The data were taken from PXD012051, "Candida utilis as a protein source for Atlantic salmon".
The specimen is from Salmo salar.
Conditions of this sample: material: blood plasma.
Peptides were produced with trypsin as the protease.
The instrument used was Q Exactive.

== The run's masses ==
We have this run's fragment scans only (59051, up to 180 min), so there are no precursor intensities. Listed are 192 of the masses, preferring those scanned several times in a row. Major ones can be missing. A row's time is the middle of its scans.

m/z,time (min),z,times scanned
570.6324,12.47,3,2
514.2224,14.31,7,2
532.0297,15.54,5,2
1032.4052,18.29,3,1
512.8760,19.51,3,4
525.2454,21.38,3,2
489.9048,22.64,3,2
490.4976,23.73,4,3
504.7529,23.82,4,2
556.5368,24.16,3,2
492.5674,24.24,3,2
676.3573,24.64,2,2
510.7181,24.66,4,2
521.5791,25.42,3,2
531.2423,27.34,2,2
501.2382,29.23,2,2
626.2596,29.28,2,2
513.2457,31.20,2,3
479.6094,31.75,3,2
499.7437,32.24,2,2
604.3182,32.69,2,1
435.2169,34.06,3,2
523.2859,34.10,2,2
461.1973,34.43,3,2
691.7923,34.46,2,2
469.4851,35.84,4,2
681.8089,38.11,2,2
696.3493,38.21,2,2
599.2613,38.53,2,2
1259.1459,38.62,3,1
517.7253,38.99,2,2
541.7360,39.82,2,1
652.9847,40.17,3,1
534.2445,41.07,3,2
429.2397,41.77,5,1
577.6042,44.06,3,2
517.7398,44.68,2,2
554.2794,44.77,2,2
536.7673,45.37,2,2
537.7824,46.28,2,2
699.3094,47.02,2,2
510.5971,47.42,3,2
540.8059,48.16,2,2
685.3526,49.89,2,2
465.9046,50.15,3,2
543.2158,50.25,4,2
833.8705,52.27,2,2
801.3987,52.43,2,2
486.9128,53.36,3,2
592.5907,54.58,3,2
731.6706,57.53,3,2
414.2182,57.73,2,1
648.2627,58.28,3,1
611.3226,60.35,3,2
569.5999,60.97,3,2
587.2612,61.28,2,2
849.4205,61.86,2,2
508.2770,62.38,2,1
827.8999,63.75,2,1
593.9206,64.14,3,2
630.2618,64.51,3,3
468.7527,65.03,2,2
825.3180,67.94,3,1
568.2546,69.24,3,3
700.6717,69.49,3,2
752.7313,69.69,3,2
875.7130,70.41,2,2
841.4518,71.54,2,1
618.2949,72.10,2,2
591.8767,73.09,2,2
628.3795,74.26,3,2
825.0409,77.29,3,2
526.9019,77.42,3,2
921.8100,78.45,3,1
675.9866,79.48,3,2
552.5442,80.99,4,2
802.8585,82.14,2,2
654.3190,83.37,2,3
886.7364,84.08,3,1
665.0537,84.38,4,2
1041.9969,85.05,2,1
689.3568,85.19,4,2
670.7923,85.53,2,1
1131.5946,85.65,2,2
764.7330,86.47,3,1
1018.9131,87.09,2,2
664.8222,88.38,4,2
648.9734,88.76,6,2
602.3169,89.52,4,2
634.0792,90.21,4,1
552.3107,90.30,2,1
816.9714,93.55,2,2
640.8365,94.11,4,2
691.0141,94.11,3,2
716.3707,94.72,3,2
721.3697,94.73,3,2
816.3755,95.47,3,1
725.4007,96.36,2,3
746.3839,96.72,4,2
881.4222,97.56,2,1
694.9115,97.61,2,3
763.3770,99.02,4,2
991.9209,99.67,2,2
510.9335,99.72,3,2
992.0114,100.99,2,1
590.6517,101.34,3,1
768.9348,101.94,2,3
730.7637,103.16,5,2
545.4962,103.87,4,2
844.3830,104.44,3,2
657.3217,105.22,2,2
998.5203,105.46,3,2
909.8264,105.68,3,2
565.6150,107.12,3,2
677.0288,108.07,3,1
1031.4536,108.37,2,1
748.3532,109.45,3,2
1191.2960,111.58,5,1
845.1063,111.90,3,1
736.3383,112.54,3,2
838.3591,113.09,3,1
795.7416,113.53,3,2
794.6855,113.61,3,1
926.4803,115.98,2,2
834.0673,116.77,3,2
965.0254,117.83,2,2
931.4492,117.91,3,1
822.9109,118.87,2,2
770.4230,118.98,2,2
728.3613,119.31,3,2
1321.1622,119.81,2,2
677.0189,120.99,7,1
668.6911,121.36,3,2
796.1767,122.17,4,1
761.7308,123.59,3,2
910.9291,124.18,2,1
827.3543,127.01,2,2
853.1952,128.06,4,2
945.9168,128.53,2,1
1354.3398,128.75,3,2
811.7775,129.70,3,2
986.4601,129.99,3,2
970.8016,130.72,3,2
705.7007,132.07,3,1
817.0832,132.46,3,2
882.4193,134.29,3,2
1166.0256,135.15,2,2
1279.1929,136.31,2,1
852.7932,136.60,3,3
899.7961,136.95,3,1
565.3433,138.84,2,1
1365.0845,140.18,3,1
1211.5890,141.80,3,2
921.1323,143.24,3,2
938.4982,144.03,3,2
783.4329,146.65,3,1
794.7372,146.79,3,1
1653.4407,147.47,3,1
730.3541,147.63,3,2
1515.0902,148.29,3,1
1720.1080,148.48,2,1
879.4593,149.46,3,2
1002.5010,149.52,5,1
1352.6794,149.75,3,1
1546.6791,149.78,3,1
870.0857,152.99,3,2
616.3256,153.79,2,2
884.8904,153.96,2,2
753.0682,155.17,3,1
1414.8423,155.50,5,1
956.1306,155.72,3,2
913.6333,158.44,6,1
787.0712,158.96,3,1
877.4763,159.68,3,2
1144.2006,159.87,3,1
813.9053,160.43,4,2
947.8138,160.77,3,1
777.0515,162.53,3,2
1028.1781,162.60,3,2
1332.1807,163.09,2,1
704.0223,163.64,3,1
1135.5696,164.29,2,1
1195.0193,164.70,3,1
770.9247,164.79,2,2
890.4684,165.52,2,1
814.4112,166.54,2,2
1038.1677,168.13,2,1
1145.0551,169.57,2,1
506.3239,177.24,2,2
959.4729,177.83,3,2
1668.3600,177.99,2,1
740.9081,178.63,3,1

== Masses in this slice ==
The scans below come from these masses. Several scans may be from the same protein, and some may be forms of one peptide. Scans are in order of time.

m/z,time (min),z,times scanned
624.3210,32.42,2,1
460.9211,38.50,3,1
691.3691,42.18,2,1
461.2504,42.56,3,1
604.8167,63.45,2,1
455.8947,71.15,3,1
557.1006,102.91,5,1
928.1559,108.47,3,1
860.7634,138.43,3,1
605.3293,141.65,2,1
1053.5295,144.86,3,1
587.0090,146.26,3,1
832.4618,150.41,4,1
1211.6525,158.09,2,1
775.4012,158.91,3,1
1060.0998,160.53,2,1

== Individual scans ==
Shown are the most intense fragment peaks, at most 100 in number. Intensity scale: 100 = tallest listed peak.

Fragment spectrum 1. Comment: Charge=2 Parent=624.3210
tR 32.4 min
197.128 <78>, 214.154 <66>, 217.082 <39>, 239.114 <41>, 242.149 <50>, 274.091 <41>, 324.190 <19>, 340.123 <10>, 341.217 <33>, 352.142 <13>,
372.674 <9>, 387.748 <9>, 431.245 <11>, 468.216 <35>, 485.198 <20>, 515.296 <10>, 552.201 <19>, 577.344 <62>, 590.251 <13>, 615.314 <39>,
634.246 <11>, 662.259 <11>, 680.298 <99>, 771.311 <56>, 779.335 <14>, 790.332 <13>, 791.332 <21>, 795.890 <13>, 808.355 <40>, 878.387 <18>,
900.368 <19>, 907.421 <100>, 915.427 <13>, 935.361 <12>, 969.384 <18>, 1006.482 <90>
Plausible peptides:
1. QLVVQPDNQGK with a sodium ion in place of a proton (+21.982 Da); the site is not settled, 40%
2. another sequence or form, 60%
Protein: Thyroxine-binding globulin (LOC106580072, A0A1S3NL72), if the peptide is right
Identified fragments: y6 at 680.298 | y7 at 808.355 | y8 at 907.421 | y9 at 1006.482 | b2 at 242.149 | b3 at 341.217 | y7-NH3 at 791.332 | b3-NH3 at 324.190 | a2 at 214.154 | precursor-H2O²⁺ at 615.314

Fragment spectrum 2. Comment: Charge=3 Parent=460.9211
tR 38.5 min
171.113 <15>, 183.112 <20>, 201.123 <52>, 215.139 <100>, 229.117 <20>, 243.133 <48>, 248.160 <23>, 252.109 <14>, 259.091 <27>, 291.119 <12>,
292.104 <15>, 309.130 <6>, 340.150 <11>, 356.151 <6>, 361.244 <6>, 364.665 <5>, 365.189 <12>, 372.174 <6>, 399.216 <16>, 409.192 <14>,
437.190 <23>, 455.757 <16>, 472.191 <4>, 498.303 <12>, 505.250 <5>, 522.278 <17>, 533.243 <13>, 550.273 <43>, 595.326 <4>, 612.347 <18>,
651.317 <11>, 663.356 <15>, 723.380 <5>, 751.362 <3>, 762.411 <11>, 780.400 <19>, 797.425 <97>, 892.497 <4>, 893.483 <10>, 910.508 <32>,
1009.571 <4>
Plausible peptides:
1. LEEVIGQNHITK, 99%
Protein: Thyroxine-binding globulin (LOC106580072, A0A1S3NL72)
Identified fragments: y2 at 248.160 | y3 at 361.244 | y4 at 498.303 | y5 at 612.347 | y7 at 797.425 | y7²⁺ at 399.216 | y8 at 910.508 | y8²⁺ at 455.757 | y9 at 1009.571 | b2 at 243.133 | b3 at 372.174 | y6-NH3 at 723.380 | y7-NH3 at 780.400 | y8-H2O at 892.497 | y8-NH3 at 893.483 | a2 at 215.139 | internal-IG at 171.113 | internal-EV-CO at 201.123 | internal-EV at 229.117 | internal-NH at 252.109 | internal-EE at 259.091 | internal-GQNH at 437.190

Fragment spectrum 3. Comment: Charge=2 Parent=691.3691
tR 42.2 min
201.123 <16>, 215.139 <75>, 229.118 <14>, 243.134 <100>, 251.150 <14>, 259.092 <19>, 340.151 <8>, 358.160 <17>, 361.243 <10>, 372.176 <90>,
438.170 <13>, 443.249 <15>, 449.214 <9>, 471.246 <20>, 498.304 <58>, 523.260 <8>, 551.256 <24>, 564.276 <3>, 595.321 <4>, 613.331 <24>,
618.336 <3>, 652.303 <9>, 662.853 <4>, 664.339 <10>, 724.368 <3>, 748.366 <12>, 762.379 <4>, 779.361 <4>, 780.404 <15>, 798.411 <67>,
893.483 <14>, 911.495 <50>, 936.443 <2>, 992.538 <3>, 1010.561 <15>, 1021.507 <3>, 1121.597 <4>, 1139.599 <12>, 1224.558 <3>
Compared with scan 2, the neutral mass is about 0.98 Da heavier. Shared peaks include that scan's b2, b3, y3 and y4. Shifted by that mass: that scan's y5 to 613.331, y7 to 798.411, y8 to 911.495, y9 to 1010.561.
Plausible peptides:
1. LEEVIGQN[+0.9840]HITK, 99%
Protein: Thyroxine-binding globulin (LOC106580072, A0A1S3NL72)
Identified fragments: y3 at 361.243 | y4 at 498.304 | y5 at 613.331 | y7 at 798.411 | y8 at 911.495 | y9 at 1010.561 | y10 at 1139.599 | b2 at 243.134 | b3 at 372.176 | b4 at 471.246 | y5-H2O at 595.321 | y6-NH3 at 724.368 | y7-H2O at 780.404 | y8-H2O at 893.483 | y10-H2O at 1121.597 | a2 at 215.139 | a4 at 443.249 | internal-EV-CO at 201.123 | internal-EV at 229.118 | internal-HI at 251.150 | internal-EE at 259.092 | internal-EEV-H2O at 340.151 | internal-EEV at 358.160

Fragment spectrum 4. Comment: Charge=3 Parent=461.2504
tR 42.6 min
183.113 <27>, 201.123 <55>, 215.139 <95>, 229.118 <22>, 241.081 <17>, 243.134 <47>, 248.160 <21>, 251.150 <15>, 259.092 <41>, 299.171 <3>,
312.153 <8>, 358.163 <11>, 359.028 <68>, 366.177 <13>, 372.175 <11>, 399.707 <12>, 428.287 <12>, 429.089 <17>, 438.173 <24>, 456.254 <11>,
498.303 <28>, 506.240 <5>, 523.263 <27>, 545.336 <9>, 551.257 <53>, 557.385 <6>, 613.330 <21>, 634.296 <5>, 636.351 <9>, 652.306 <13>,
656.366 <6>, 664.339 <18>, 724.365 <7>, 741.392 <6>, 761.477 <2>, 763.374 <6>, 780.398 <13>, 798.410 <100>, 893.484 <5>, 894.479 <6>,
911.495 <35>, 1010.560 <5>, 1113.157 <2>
Same neutral mass as scan 3, in a different charge state and at about the same time. The peaks in common include that scan's b2, b3, y4, y5, y7, y8 and y9.
Plausible peptides:
1. LEEVIGQN[+0.9840]HITK, 99%
Protein: Thyroxine-binding globulin (LOC106580072, A0A1S3NL72)
Identified fragments: y2 at 248.160 | y4 at 498.303 | y5 at 613.330 | y6 at 741.392 | y7 at 798.410 | y7²⁺ at 399.707 | y8 at 911.495 | y8²⁺ at 456.254 | y9 at 1010.560 | b2 at 243.134 | b3 at 372.175 | y6-NH3 at 724.365 | y7-H2O at 780.398 | y8-H2O at 893.484 | a2 at 215.139 | internal-EV-CO at 201.123 | internal-EV at 229.118 | internal-EE-H2O at 241.081 | internal-HI at 251.150 | internal-EE at 259.092 | internal-IGQ at 299.171 | internal-EEV at 358.163 | internal-N[+0.9840]HI at 366.177 | internal-GQN[+0.9840]H at 438.173 | y8-H2O 13C at 894.479

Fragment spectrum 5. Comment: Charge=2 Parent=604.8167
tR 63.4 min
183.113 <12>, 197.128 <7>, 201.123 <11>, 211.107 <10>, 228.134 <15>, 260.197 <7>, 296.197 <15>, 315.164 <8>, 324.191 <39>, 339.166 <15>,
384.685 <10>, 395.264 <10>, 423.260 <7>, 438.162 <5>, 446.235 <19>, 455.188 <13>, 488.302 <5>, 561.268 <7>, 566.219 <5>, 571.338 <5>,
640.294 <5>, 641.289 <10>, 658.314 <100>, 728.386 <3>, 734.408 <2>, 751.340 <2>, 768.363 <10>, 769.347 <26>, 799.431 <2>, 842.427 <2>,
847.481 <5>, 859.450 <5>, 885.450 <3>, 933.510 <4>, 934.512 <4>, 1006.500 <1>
Plausible peptides:
1. [-17.0265]-QLVVQPDNQGK, 99%
Protein: Thyroxine-binding globulin (LOC106580072, A0A1S3NL72)
Identified fragments: y4 at 446.235 | y5 at 561.268 | y6 at 658.314 | y8 at 885.450 | b3 at 324.191 | b4 at 423.260 | y3-NH3 at 315.164 | y6-NH3 at 641.289 | y7-H2O at 768.363 | y7-NH3 at 769.347 | y7-H2O²⁺ at 384.685 | a2 at 197.128 | a3 at 296.197 | a4 at 395.264 | internal-VQ at 228.134 | internal-QPDN at 455.188

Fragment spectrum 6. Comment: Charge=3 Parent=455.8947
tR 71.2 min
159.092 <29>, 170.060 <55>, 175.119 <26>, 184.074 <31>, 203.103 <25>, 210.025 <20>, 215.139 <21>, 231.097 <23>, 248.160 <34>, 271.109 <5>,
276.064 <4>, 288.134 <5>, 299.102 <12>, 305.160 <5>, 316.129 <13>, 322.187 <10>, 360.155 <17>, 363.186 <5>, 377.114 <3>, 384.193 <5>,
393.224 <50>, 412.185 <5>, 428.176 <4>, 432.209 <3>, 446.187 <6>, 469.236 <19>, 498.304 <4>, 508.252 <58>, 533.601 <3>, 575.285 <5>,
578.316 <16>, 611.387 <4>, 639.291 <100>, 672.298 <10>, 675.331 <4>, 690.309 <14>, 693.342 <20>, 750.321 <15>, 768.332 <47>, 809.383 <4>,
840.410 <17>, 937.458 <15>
Plausible peptides:
1. WEIPFDSKDTK, 99%
Protein: Thyroxine-binding globulin (LOC106580072, A0A1S3NL72)
Identified fragments: y2 at 248.160 | y3 at 363.186 | y5 at 578.316 | y6 at 693.342 | y7 at 840.410 | y8 at 937.458 | y8²⁺ at 469.236 | b2 at 316.129 | y6-H2O at 675.331 | b4-H2O at 508.252 | a2 at 288.134 | internal-PFD at 360.155 | internal-SKDT at 432.209 | internal-DSKD at 446.187 | internal-PFDSK at 575.285 | internal-PFDSKD at 690.309 | imm. W at 159.092

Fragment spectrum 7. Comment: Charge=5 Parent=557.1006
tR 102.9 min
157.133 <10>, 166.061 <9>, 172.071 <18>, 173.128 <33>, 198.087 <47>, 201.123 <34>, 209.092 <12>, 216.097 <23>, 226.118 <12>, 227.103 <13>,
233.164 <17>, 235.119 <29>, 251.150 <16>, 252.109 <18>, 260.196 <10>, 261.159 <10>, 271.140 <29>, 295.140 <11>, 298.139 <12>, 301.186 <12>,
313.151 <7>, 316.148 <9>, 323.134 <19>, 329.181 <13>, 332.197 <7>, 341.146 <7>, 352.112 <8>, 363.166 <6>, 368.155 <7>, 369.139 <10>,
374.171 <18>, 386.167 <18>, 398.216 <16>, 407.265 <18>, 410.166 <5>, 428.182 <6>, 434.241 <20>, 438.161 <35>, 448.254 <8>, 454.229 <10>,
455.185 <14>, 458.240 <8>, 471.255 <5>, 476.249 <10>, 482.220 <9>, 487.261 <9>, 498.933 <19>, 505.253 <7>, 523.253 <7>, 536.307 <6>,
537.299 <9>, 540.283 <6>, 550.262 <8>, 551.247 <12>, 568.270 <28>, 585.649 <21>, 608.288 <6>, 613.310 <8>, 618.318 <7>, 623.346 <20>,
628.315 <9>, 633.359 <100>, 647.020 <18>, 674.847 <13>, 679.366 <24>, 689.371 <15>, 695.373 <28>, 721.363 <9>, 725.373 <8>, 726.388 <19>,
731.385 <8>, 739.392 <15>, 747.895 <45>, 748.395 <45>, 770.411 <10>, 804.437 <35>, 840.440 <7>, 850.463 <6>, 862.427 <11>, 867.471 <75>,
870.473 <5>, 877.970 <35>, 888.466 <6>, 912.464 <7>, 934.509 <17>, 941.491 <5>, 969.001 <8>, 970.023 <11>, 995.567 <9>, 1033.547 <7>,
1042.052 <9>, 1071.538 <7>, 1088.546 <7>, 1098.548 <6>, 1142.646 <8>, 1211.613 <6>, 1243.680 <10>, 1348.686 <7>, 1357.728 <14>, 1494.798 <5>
Plausible peptides:
1. NGVDLSIGSALFLHNTFKPHPEFLK, 99%
Protein: Thyroxine-binding globulin (LOC106580072, A0A1S3NL72)
Identified fragments: y2 at 260.196 | y3 at 407.265 | y4 at 536.307 | y5 at 633.359 | y6 at 770.411 | y7 at 867.471 | y7²⁺ at 434.241 | y8 at 995.567 | y10 at 1243.680 | y11 at 1357.728 | y11²⁺ at 679.366 | y12²⁺ at 747.895 | y12³⁺ at 498.933 | y13²⁺ at 804.437 | y14²⁺ at 877.970 | y14³⁺ at 585.649 | y15²⁺ at 934.509 | y15³⁺ at 623.346 | y16²⁺ at 970.023 | y16³⁺ at 647.020 | y18²⁺ at 1042.052 | b2 at 172.071 | b3 at 271.140 | b4 at 386.167 | y18-NH3²⁺ at 1033.547 | b4-H2O at 368.155 | b4-NH3 at 369.139 | b5-NH3 at 482.220 | b6-H2O at 568.270 | internal-LS-CO at 173.128 | internal-NT-H2O at 198.087 | internal-LS at 201.123 | internal-PE-H2O at 209.092 | internal-NT at 216.097 | internal-PE at 227.103 | internal-LF-CO at 233.164 | internal-PH at 235.119 | internal-LH at 251.150 | internal-HN at 252.109 | internal-LF at 261.159 | internal-DLS-H2O at 298.139 | internal-DLS at 316.148 | internal-IGSA at 329.181 | internal-ALF at 332.197 | internal-NTF at 363.166 | internal-PEF at 374.171 | internal-FLH at 398.216 | internal-PHPEFL at 721.363 | y12²⁺ 13C at 748.395

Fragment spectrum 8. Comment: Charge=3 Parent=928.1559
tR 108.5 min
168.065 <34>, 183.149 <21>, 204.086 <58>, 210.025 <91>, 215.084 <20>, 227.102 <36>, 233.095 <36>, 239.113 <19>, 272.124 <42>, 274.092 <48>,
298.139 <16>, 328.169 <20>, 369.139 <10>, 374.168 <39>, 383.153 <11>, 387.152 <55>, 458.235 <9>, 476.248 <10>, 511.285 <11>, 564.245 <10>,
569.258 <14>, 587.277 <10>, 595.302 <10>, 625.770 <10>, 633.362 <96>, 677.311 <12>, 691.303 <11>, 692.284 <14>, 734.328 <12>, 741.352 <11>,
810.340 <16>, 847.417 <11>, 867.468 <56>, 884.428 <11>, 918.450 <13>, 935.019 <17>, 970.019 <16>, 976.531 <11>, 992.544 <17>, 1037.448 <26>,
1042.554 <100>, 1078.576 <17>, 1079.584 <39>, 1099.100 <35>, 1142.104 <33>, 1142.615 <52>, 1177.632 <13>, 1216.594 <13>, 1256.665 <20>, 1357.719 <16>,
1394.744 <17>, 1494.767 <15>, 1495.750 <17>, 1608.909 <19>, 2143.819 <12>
Against scan 7, the neutral mass is about 0.98 Da heavier. The peaks in common include scan 7's y5, y7, y11 and y16²⁺. Shifted by that mass: scan 7's b3 to 272.124, b4 to 387.152.
Plausible peptides:
1. N[+0.9840]GVDLSIGSALFLHNTFKPHPEFLK, 85%
2. another sequence or form, 15%
Protein: Thyroxine-binding globulin (LOC106580072, A0A1S3NL72)
Identified fragments: y5 at 633.362 | y7 at 867.468 | y9 at 1142.615 | y11 at 1357.719 | y12 at 1494.767 | y16²⁺ at 970.019 | y20²⁺ at 1142.104 | b3 at 272.124 | b4 at 387.152 | b6 at 587.277 | b4-H2O at 369.139 | b6-H2O at 569.258 | internal-PEF at 374.168

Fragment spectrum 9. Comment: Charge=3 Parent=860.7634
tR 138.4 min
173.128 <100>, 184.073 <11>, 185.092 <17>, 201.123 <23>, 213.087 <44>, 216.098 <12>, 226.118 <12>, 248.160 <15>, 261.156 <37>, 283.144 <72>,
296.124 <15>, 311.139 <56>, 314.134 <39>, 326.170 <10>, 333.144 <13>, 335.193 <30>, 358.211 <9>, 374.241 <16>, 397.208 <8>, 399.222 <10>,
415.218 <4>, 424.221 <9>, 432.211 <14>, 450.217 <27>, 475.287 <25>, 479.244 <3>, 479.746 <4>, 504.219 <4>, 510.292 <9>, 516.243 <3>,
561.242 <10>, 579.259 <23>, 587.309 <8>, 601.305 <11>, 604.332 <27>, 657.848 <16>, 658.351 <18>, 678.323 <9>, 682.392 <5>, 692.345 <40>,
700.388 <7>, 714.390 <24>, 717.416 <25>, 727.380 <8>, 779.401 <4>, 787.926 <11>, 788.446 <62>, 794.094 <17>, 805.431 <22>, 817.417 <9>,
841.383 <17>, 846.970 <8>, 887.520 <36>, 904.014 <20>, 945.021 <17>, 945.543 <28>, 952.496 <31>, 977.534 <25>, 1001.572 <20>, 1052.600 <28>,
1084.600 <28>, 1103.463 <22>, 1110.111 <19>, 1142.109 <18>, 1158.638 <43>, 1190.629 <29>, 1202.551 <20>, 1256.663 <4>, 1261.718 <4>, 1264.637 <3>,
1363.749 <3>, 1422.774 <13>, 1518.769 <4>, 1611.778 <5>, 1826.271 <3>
Plausible peptides:
1. FYLSEGFTVDFTNTAVAIETINK, 90%
Protein: Thyroxine-binding globulin (LOC106580072, A0A1S3NL72)
Identified fragments: y2 at 261.156 | y3 at 374.241 | y4 at 475.287 | y5 at 604.332 | y6 at 717.416 | y7 at 788.446 | y8 at 887.520 | b2 at 311.139 | b3 at 424.221 | y5-NH3 at 587.309 | y6-NH3 at 700.388 | y14-H2O at 1518.769 | a2 at 283.144 | internal-AIET at 415.218

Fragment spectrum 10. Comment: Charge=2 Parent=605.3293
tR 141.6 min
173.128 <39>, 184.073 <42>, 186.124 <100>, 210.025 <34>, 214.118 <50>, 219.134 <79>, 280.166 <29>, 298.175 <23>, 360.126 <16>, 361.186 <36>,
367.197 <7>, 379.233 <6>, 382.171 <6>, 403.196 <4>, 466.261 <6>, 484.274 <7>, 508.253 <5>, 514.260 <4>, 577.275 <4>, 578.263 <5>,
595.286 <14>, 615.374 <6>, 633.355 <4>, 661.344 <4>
Plausible peptides:
1. NVFFSPLSVSL, 99%
Protein: Thyroxine-binding globulin (LOC106580072, A0A1S3NL72)
Identified fragments: y2 at 219.134 | y6 at 615.374 | b2 at 214.118 | b3 at 361.186 | b4 at 508.253 | b5 at 595.286 | b5-H2O at 577.275 | b5-NH3 at 578.263 | a2 at 186.124 | internal-SPL-H2O at 280.166 | internal-SPL at 298.175 | internal-PLSVS at 484.274

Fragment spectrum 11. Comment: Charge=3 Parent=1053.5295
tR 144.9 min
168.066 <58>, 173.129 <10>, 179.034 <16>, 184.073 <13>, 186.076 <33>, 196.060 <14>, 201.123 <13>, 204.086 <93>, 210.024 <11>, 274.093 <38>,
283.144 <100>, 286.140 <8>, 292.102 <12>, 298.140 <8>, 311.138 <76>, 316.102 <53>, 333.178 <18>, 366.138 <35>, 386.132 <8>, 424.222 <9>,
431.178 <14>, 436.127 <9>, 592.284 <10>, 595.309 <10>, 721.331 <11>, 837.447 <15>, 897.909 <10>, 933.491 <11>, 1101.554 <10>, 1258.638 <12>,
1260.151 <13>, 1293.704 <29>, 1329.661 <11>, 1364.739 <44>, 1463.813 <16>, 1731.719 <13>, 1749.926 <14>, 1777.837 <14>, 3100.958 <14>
Plausible peptides:
1. FYLSEGFTVDFTNTAVAIETINKYVGEK isolated at M+2, 85%
2. FYLSEGFTVDFTN[+0.9840]TAVAIETINKYVGEK isolated at M+1, 5%
Protein: Thyroxine-binding globulin (LOC106580072, A0A1S3NL72)
Identified fragments (first sequence): y3 at 333.178 | y5 at 595.309 | y7 at 837.447 | y11 at 1293.704 | y12 at 1364.739 | y13 at 1463.813 | y16 at 1749.926 | b2 at 311.138 | b3 at 424.222 | a2 at 283.144 | internal-VGE at 286.140

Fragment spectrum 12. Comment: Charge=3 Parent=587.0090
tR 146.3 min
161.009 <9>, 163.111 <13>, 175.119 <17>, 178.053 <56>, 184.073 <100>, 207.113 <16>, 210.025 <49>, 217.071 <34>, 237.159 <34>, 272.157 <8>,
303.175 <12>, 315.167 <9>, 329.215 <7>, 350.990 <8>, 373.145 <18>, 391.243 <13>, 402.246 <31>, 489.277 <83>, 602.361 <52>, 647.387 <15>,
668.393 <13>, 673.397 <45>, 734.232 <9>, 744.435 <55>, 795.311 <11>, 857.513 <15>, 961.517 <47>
Plausible peptides:
1. FSPLSVSLALAALSVGAR, 90%
Protein: Thyroxine-binding globulin (LOC106580072, A0A1S3NL72)
Identified fragments: y1 at 175.119 | y3 at 303.175 | y4 at 402.246 | y5 at 489.277 | y6 at 602.361 | y7 at 673.397 | y8 at 744.435 | y9 at 857.513 | a2 at 207.113 | internal-SLA at 272.157 | internal-SVGA at 315.167

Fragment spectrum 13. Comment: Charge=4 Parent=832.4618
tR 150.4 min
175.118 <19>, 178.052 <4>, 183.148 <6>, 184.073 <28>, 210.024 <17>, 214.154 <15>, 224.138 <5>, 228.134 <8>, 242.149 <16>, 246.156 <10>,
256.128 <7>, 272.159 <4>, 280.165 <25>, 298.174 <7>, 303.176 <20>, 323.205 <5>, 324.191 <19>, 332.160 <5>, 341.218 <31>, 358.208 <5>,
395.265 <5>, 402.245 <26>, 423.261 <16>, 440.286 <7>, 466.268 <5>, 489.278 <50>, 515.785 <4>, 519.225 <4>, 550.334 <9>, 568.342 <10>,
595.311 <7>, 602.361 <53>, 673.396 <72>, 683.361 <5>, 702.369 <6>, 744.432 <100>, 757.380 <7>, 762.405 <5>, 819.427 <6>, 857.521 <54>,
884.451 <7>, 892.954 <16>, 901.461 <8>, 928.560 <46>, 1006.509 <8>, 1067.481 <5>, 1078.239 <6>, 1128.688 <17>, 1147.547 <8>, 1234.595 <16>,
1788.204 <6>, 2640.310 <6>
Plausible peptides:
1. QLVVQPDNQGKNVFFSPLSVSLALAALSVGAR isolated at M+1, 95%
Protein: Thyroxine-binding globulin (LOC106580072, A0A1S3NL72)
Identified fragments: y1 at 175.118 | y2 at 246.156 | y3 at 303.176 | y4 at 402.245 | y5 at 489.278 | y6 at 602.361 | y7 at 673.396 | y8 at 744.432 | y9 at 857.521 | y10 at 928.560 | y12 at 1128.688 | b2 at 242.149 | b3 at 341.218 | b4 at 440.286 | b5 at 568.342 | b16²⁺ at 901.461 | b2-H2O at 224.138 | b3-H2O at 323.205 | b3-NH3 at 324.191 | b4-NH3 at 423.261 | b5-H2O at 550.334 | b7-H2O at 762.405 | b11-H2O²⁺ at 595.311 | b13-NH3²⁺ at 702.369 | b16-NH3²⁺ at 892.954 | a2 at 214.154 | internal-VQ at 228.134 | internal-SLA at 272.159 | internal-SPL-H2O at 280.165 | internal-SPL at 298.174 | internal-FSP at 332.160

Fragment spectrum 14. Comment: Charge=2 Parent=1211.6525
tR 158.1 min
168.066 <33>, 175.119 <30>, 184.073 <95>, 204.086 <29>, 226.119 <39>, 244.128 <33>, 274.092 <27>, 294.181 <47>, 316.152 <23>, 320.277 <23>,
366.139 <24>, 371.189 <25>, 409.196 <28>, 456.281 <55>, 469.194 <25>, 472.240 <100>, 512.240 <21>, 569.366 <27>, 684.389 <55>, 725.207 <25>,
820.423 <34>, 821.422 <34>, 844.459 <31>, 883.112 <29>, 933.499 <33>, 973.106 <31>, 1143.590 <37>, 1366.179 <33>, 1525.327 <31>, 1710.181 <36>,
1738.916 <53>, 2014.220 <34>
Plausible peptides:
1. LVKDLDPTTVMYLLSYIYFK, 90%
Protein: Thyroxine-binding globulin (LOC106580072, A0A1S3NL72)
Identified fragments: y2 at 294.181 | y6 at 820.423 | y7 at 933.499 | y13²⁺ at 821.422 | y14 at 1738.916 | b4 at 456.281 | b5 at 569.366 | b6 at 684.389 | internal-KDLD at 472.240

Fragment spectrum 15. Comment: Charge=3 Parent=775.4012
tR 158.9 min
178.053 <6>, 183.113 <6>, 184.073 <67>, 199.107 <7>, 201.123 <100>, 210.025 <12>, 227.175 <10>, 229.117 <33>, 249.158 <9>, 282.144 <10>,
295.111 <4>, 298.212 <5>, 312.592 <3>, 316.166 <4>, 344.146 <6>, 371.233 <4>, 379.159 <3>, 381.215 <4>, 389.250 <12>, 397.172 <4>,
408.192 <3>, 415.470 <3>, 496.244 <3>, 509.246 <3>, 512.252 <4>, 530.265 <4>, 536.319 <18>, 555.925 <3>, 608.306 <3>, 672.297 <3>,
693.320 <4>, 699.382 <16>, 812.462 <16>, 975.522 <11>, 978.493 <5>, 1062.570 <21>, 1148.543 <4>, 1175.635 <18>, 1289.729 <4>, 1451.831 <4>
Plausible peptides:
1. DLDPTTVMYLLSYIYFK[+57.0215]GK, 65%
2. DLDPTTVMYLLSYIYFKGK[+57.0215], 10%
3. another sequence or form, 25%
Protein: Thyroxine-binding globulin (LOC106580072, A0A1S3NL72), if the peptide is right
Identified fragments (first sequence): y3 at 389.250 | y4 at 536.319 | y5 at 699.382 | y6 at 812.462 | y7 at 975.522 | y8 at 1062.570 | y9 at 1175.635 | b2 at 229.117 | b3 at 344.146 | a2 at 201.123 | internal-PT at 199.107 | internal-LL at 227.175 | internal-MY at 295.111 | internal-MYL at 408.192 | internal-PTTVM at 530.265

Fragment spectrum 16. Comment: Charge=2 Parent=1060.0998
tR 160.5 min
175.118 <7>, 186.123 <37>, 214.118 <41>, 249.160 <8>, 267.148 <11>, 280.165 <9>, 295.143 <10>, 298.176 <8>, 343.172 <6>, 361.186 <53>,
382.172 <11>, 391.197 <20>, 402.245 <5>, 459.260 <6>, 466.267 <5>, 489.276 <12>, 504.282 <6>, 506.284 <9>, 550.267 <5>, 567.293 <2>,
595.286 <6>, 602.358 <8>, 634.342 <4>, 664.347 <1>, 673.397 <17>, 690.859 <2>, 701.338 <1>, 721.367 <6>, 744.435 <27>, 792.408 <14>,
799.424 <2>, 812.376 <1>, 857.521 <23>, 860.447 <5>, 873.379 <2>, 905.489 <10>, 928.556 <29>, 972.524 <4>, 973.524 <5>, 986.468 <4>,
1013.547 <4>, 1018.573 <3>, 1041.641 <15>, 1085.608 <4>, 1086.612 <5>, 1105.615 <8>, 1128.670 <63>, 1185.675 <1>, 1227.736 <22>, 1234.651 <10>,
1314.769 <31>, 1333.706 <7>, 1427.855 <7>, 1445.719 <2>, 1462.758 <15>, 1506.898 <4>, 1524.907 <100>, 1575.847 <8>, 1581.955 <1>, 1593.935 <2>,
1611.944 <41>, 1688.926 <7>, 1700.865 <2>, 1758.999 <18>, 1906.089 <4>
Relative to scan 12, this peptide measures about 360.18 Da heavier. Recurring here: that scan's y1, y4, y5, y6, y7, y8 and y9.
Plausible peptides:
1. NVFFSPLSVSLALAALSVGAR, 99%
Protein: Thyroxine-binding globulin (LOC106580072, A0A1S3NL72)
Identified fragments: y1 at 175.118 | y4 at 402.245 | y5 at 489.276 | y6 at 602.358 | y7 at 673.397 | y8 at 744.435 | y9 at 857.521 | y10 at 928.556 | y11 at 1041.641 | y12 at 1128.670 | y13 at 1227.736 | y14 at 1314.769 | y15 at 1427.855 | y16 at 1524.907 | y17 at 1611.944 | y18 at 1758.999 | y19 at 1906.089 | b2 at 214.118 | b3 at 361.186 | b5 at 595.286 | y16-H2O at 1506.898 | y17-H2O at 1593.935 | b3-H2O at 343.172 | a2 at 186.123 | a5 at 567.293 | internal-FF-CO at 267.148 | internal-SPL-H2O at 280.165 | internal-FF at 295.143 | internal-SPL at 298.176 | internal-FFS at 382.172

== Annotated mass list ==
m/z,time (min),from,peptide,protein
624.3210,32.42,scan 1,"QLVVQPDNQGK, carrying a sodium ion in place of a proton (+21.982 Da) at an undetermined site (only a guess)","Thyroxine-binding globulin (A0A1S3NL72), if the peptide is right"
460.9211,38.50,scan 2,LEEVIGQNHITK,Thyroxine-binding globulin (A0A1S3NL72)
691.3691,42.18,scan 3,LEEVIGQN[+0.9840]HITK,Thyroxine-binding globulin (A0A1S3NL72)
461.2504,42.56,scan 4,LEEVIGQN[+0.9840]HITK,Thyroxine-binding globulin (A0A1S3NL72)
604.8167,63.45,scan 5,[-17.0265]-QLVVQPDNQGK,Thyroxine-binding globulin (A0A1S3NL72)
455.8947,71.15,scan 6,WEIPFDSKDTK,Thyroxine-binding globulin (A0A1S3NL72)
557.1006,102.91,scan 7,NGVDLSIGSALFLHNTFKPHPEFLK,Thyroxine-binding globulin (A0A1S3NL72)
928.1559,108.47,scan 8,N[+0.9840]GVDLSIGSALFLHNTFKPHPEFLK,Thyroxine-binding globulin (A0A1S3NL72)
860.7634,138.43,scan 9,FYLSEGFTVDFTNTAVAIETINK,Thyroxine-binding globulin (A0A1S3NL72)
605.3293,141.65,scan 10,NVFFSPLSVSL,Thyroxine-binding globulin (A0A1S3NL72)
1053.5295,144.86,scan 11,FYLSEGFTVDFTNTAVAIETINKYVGEK isolated at M+2,Thyroxine-binding globulin (A0A1S3NL72)
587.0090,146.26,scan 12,FSPLSVSLALAALSVGAR,Thyroxine-binding globulin (A0A1S3NL72)
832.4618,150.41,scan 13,QLVVQPDNQGKNVFFSPLSVSLALAALSVGAR isolated at M+1,Thyroxine-binding globulin (A0A1S3NL72)
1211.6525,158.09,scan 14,LVKDLDPTTVMYLLSYIYFK,Thyroxine-binding globulin (A0A1S3NL72)
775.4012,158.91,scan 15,DLDPTTVMYLLSYIYFK[+57.0215]GK (uncertain),"Thyroxine-binding globulin (A0A1S3NL72), if the peptide is right"
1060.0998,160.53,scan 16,NVFFSPLSVSLALAALSVGAR,Thyroxine-binding globulin (A0A1S3NL72)

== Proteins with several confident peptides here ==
- Scans 2, 3, 4, 5, 6, 7, 8, 9, 10, 11, 12, 13, 14 and 16: 11 peptides of Thyroxine-binding globulin (LOC106580072, A0A1S3NL72). These scans cover residues 82-113, 151-175, 180-207, 215-234, 237-247 and 305-316 of its 438 residues. Scans 1 and 15 may belong here too.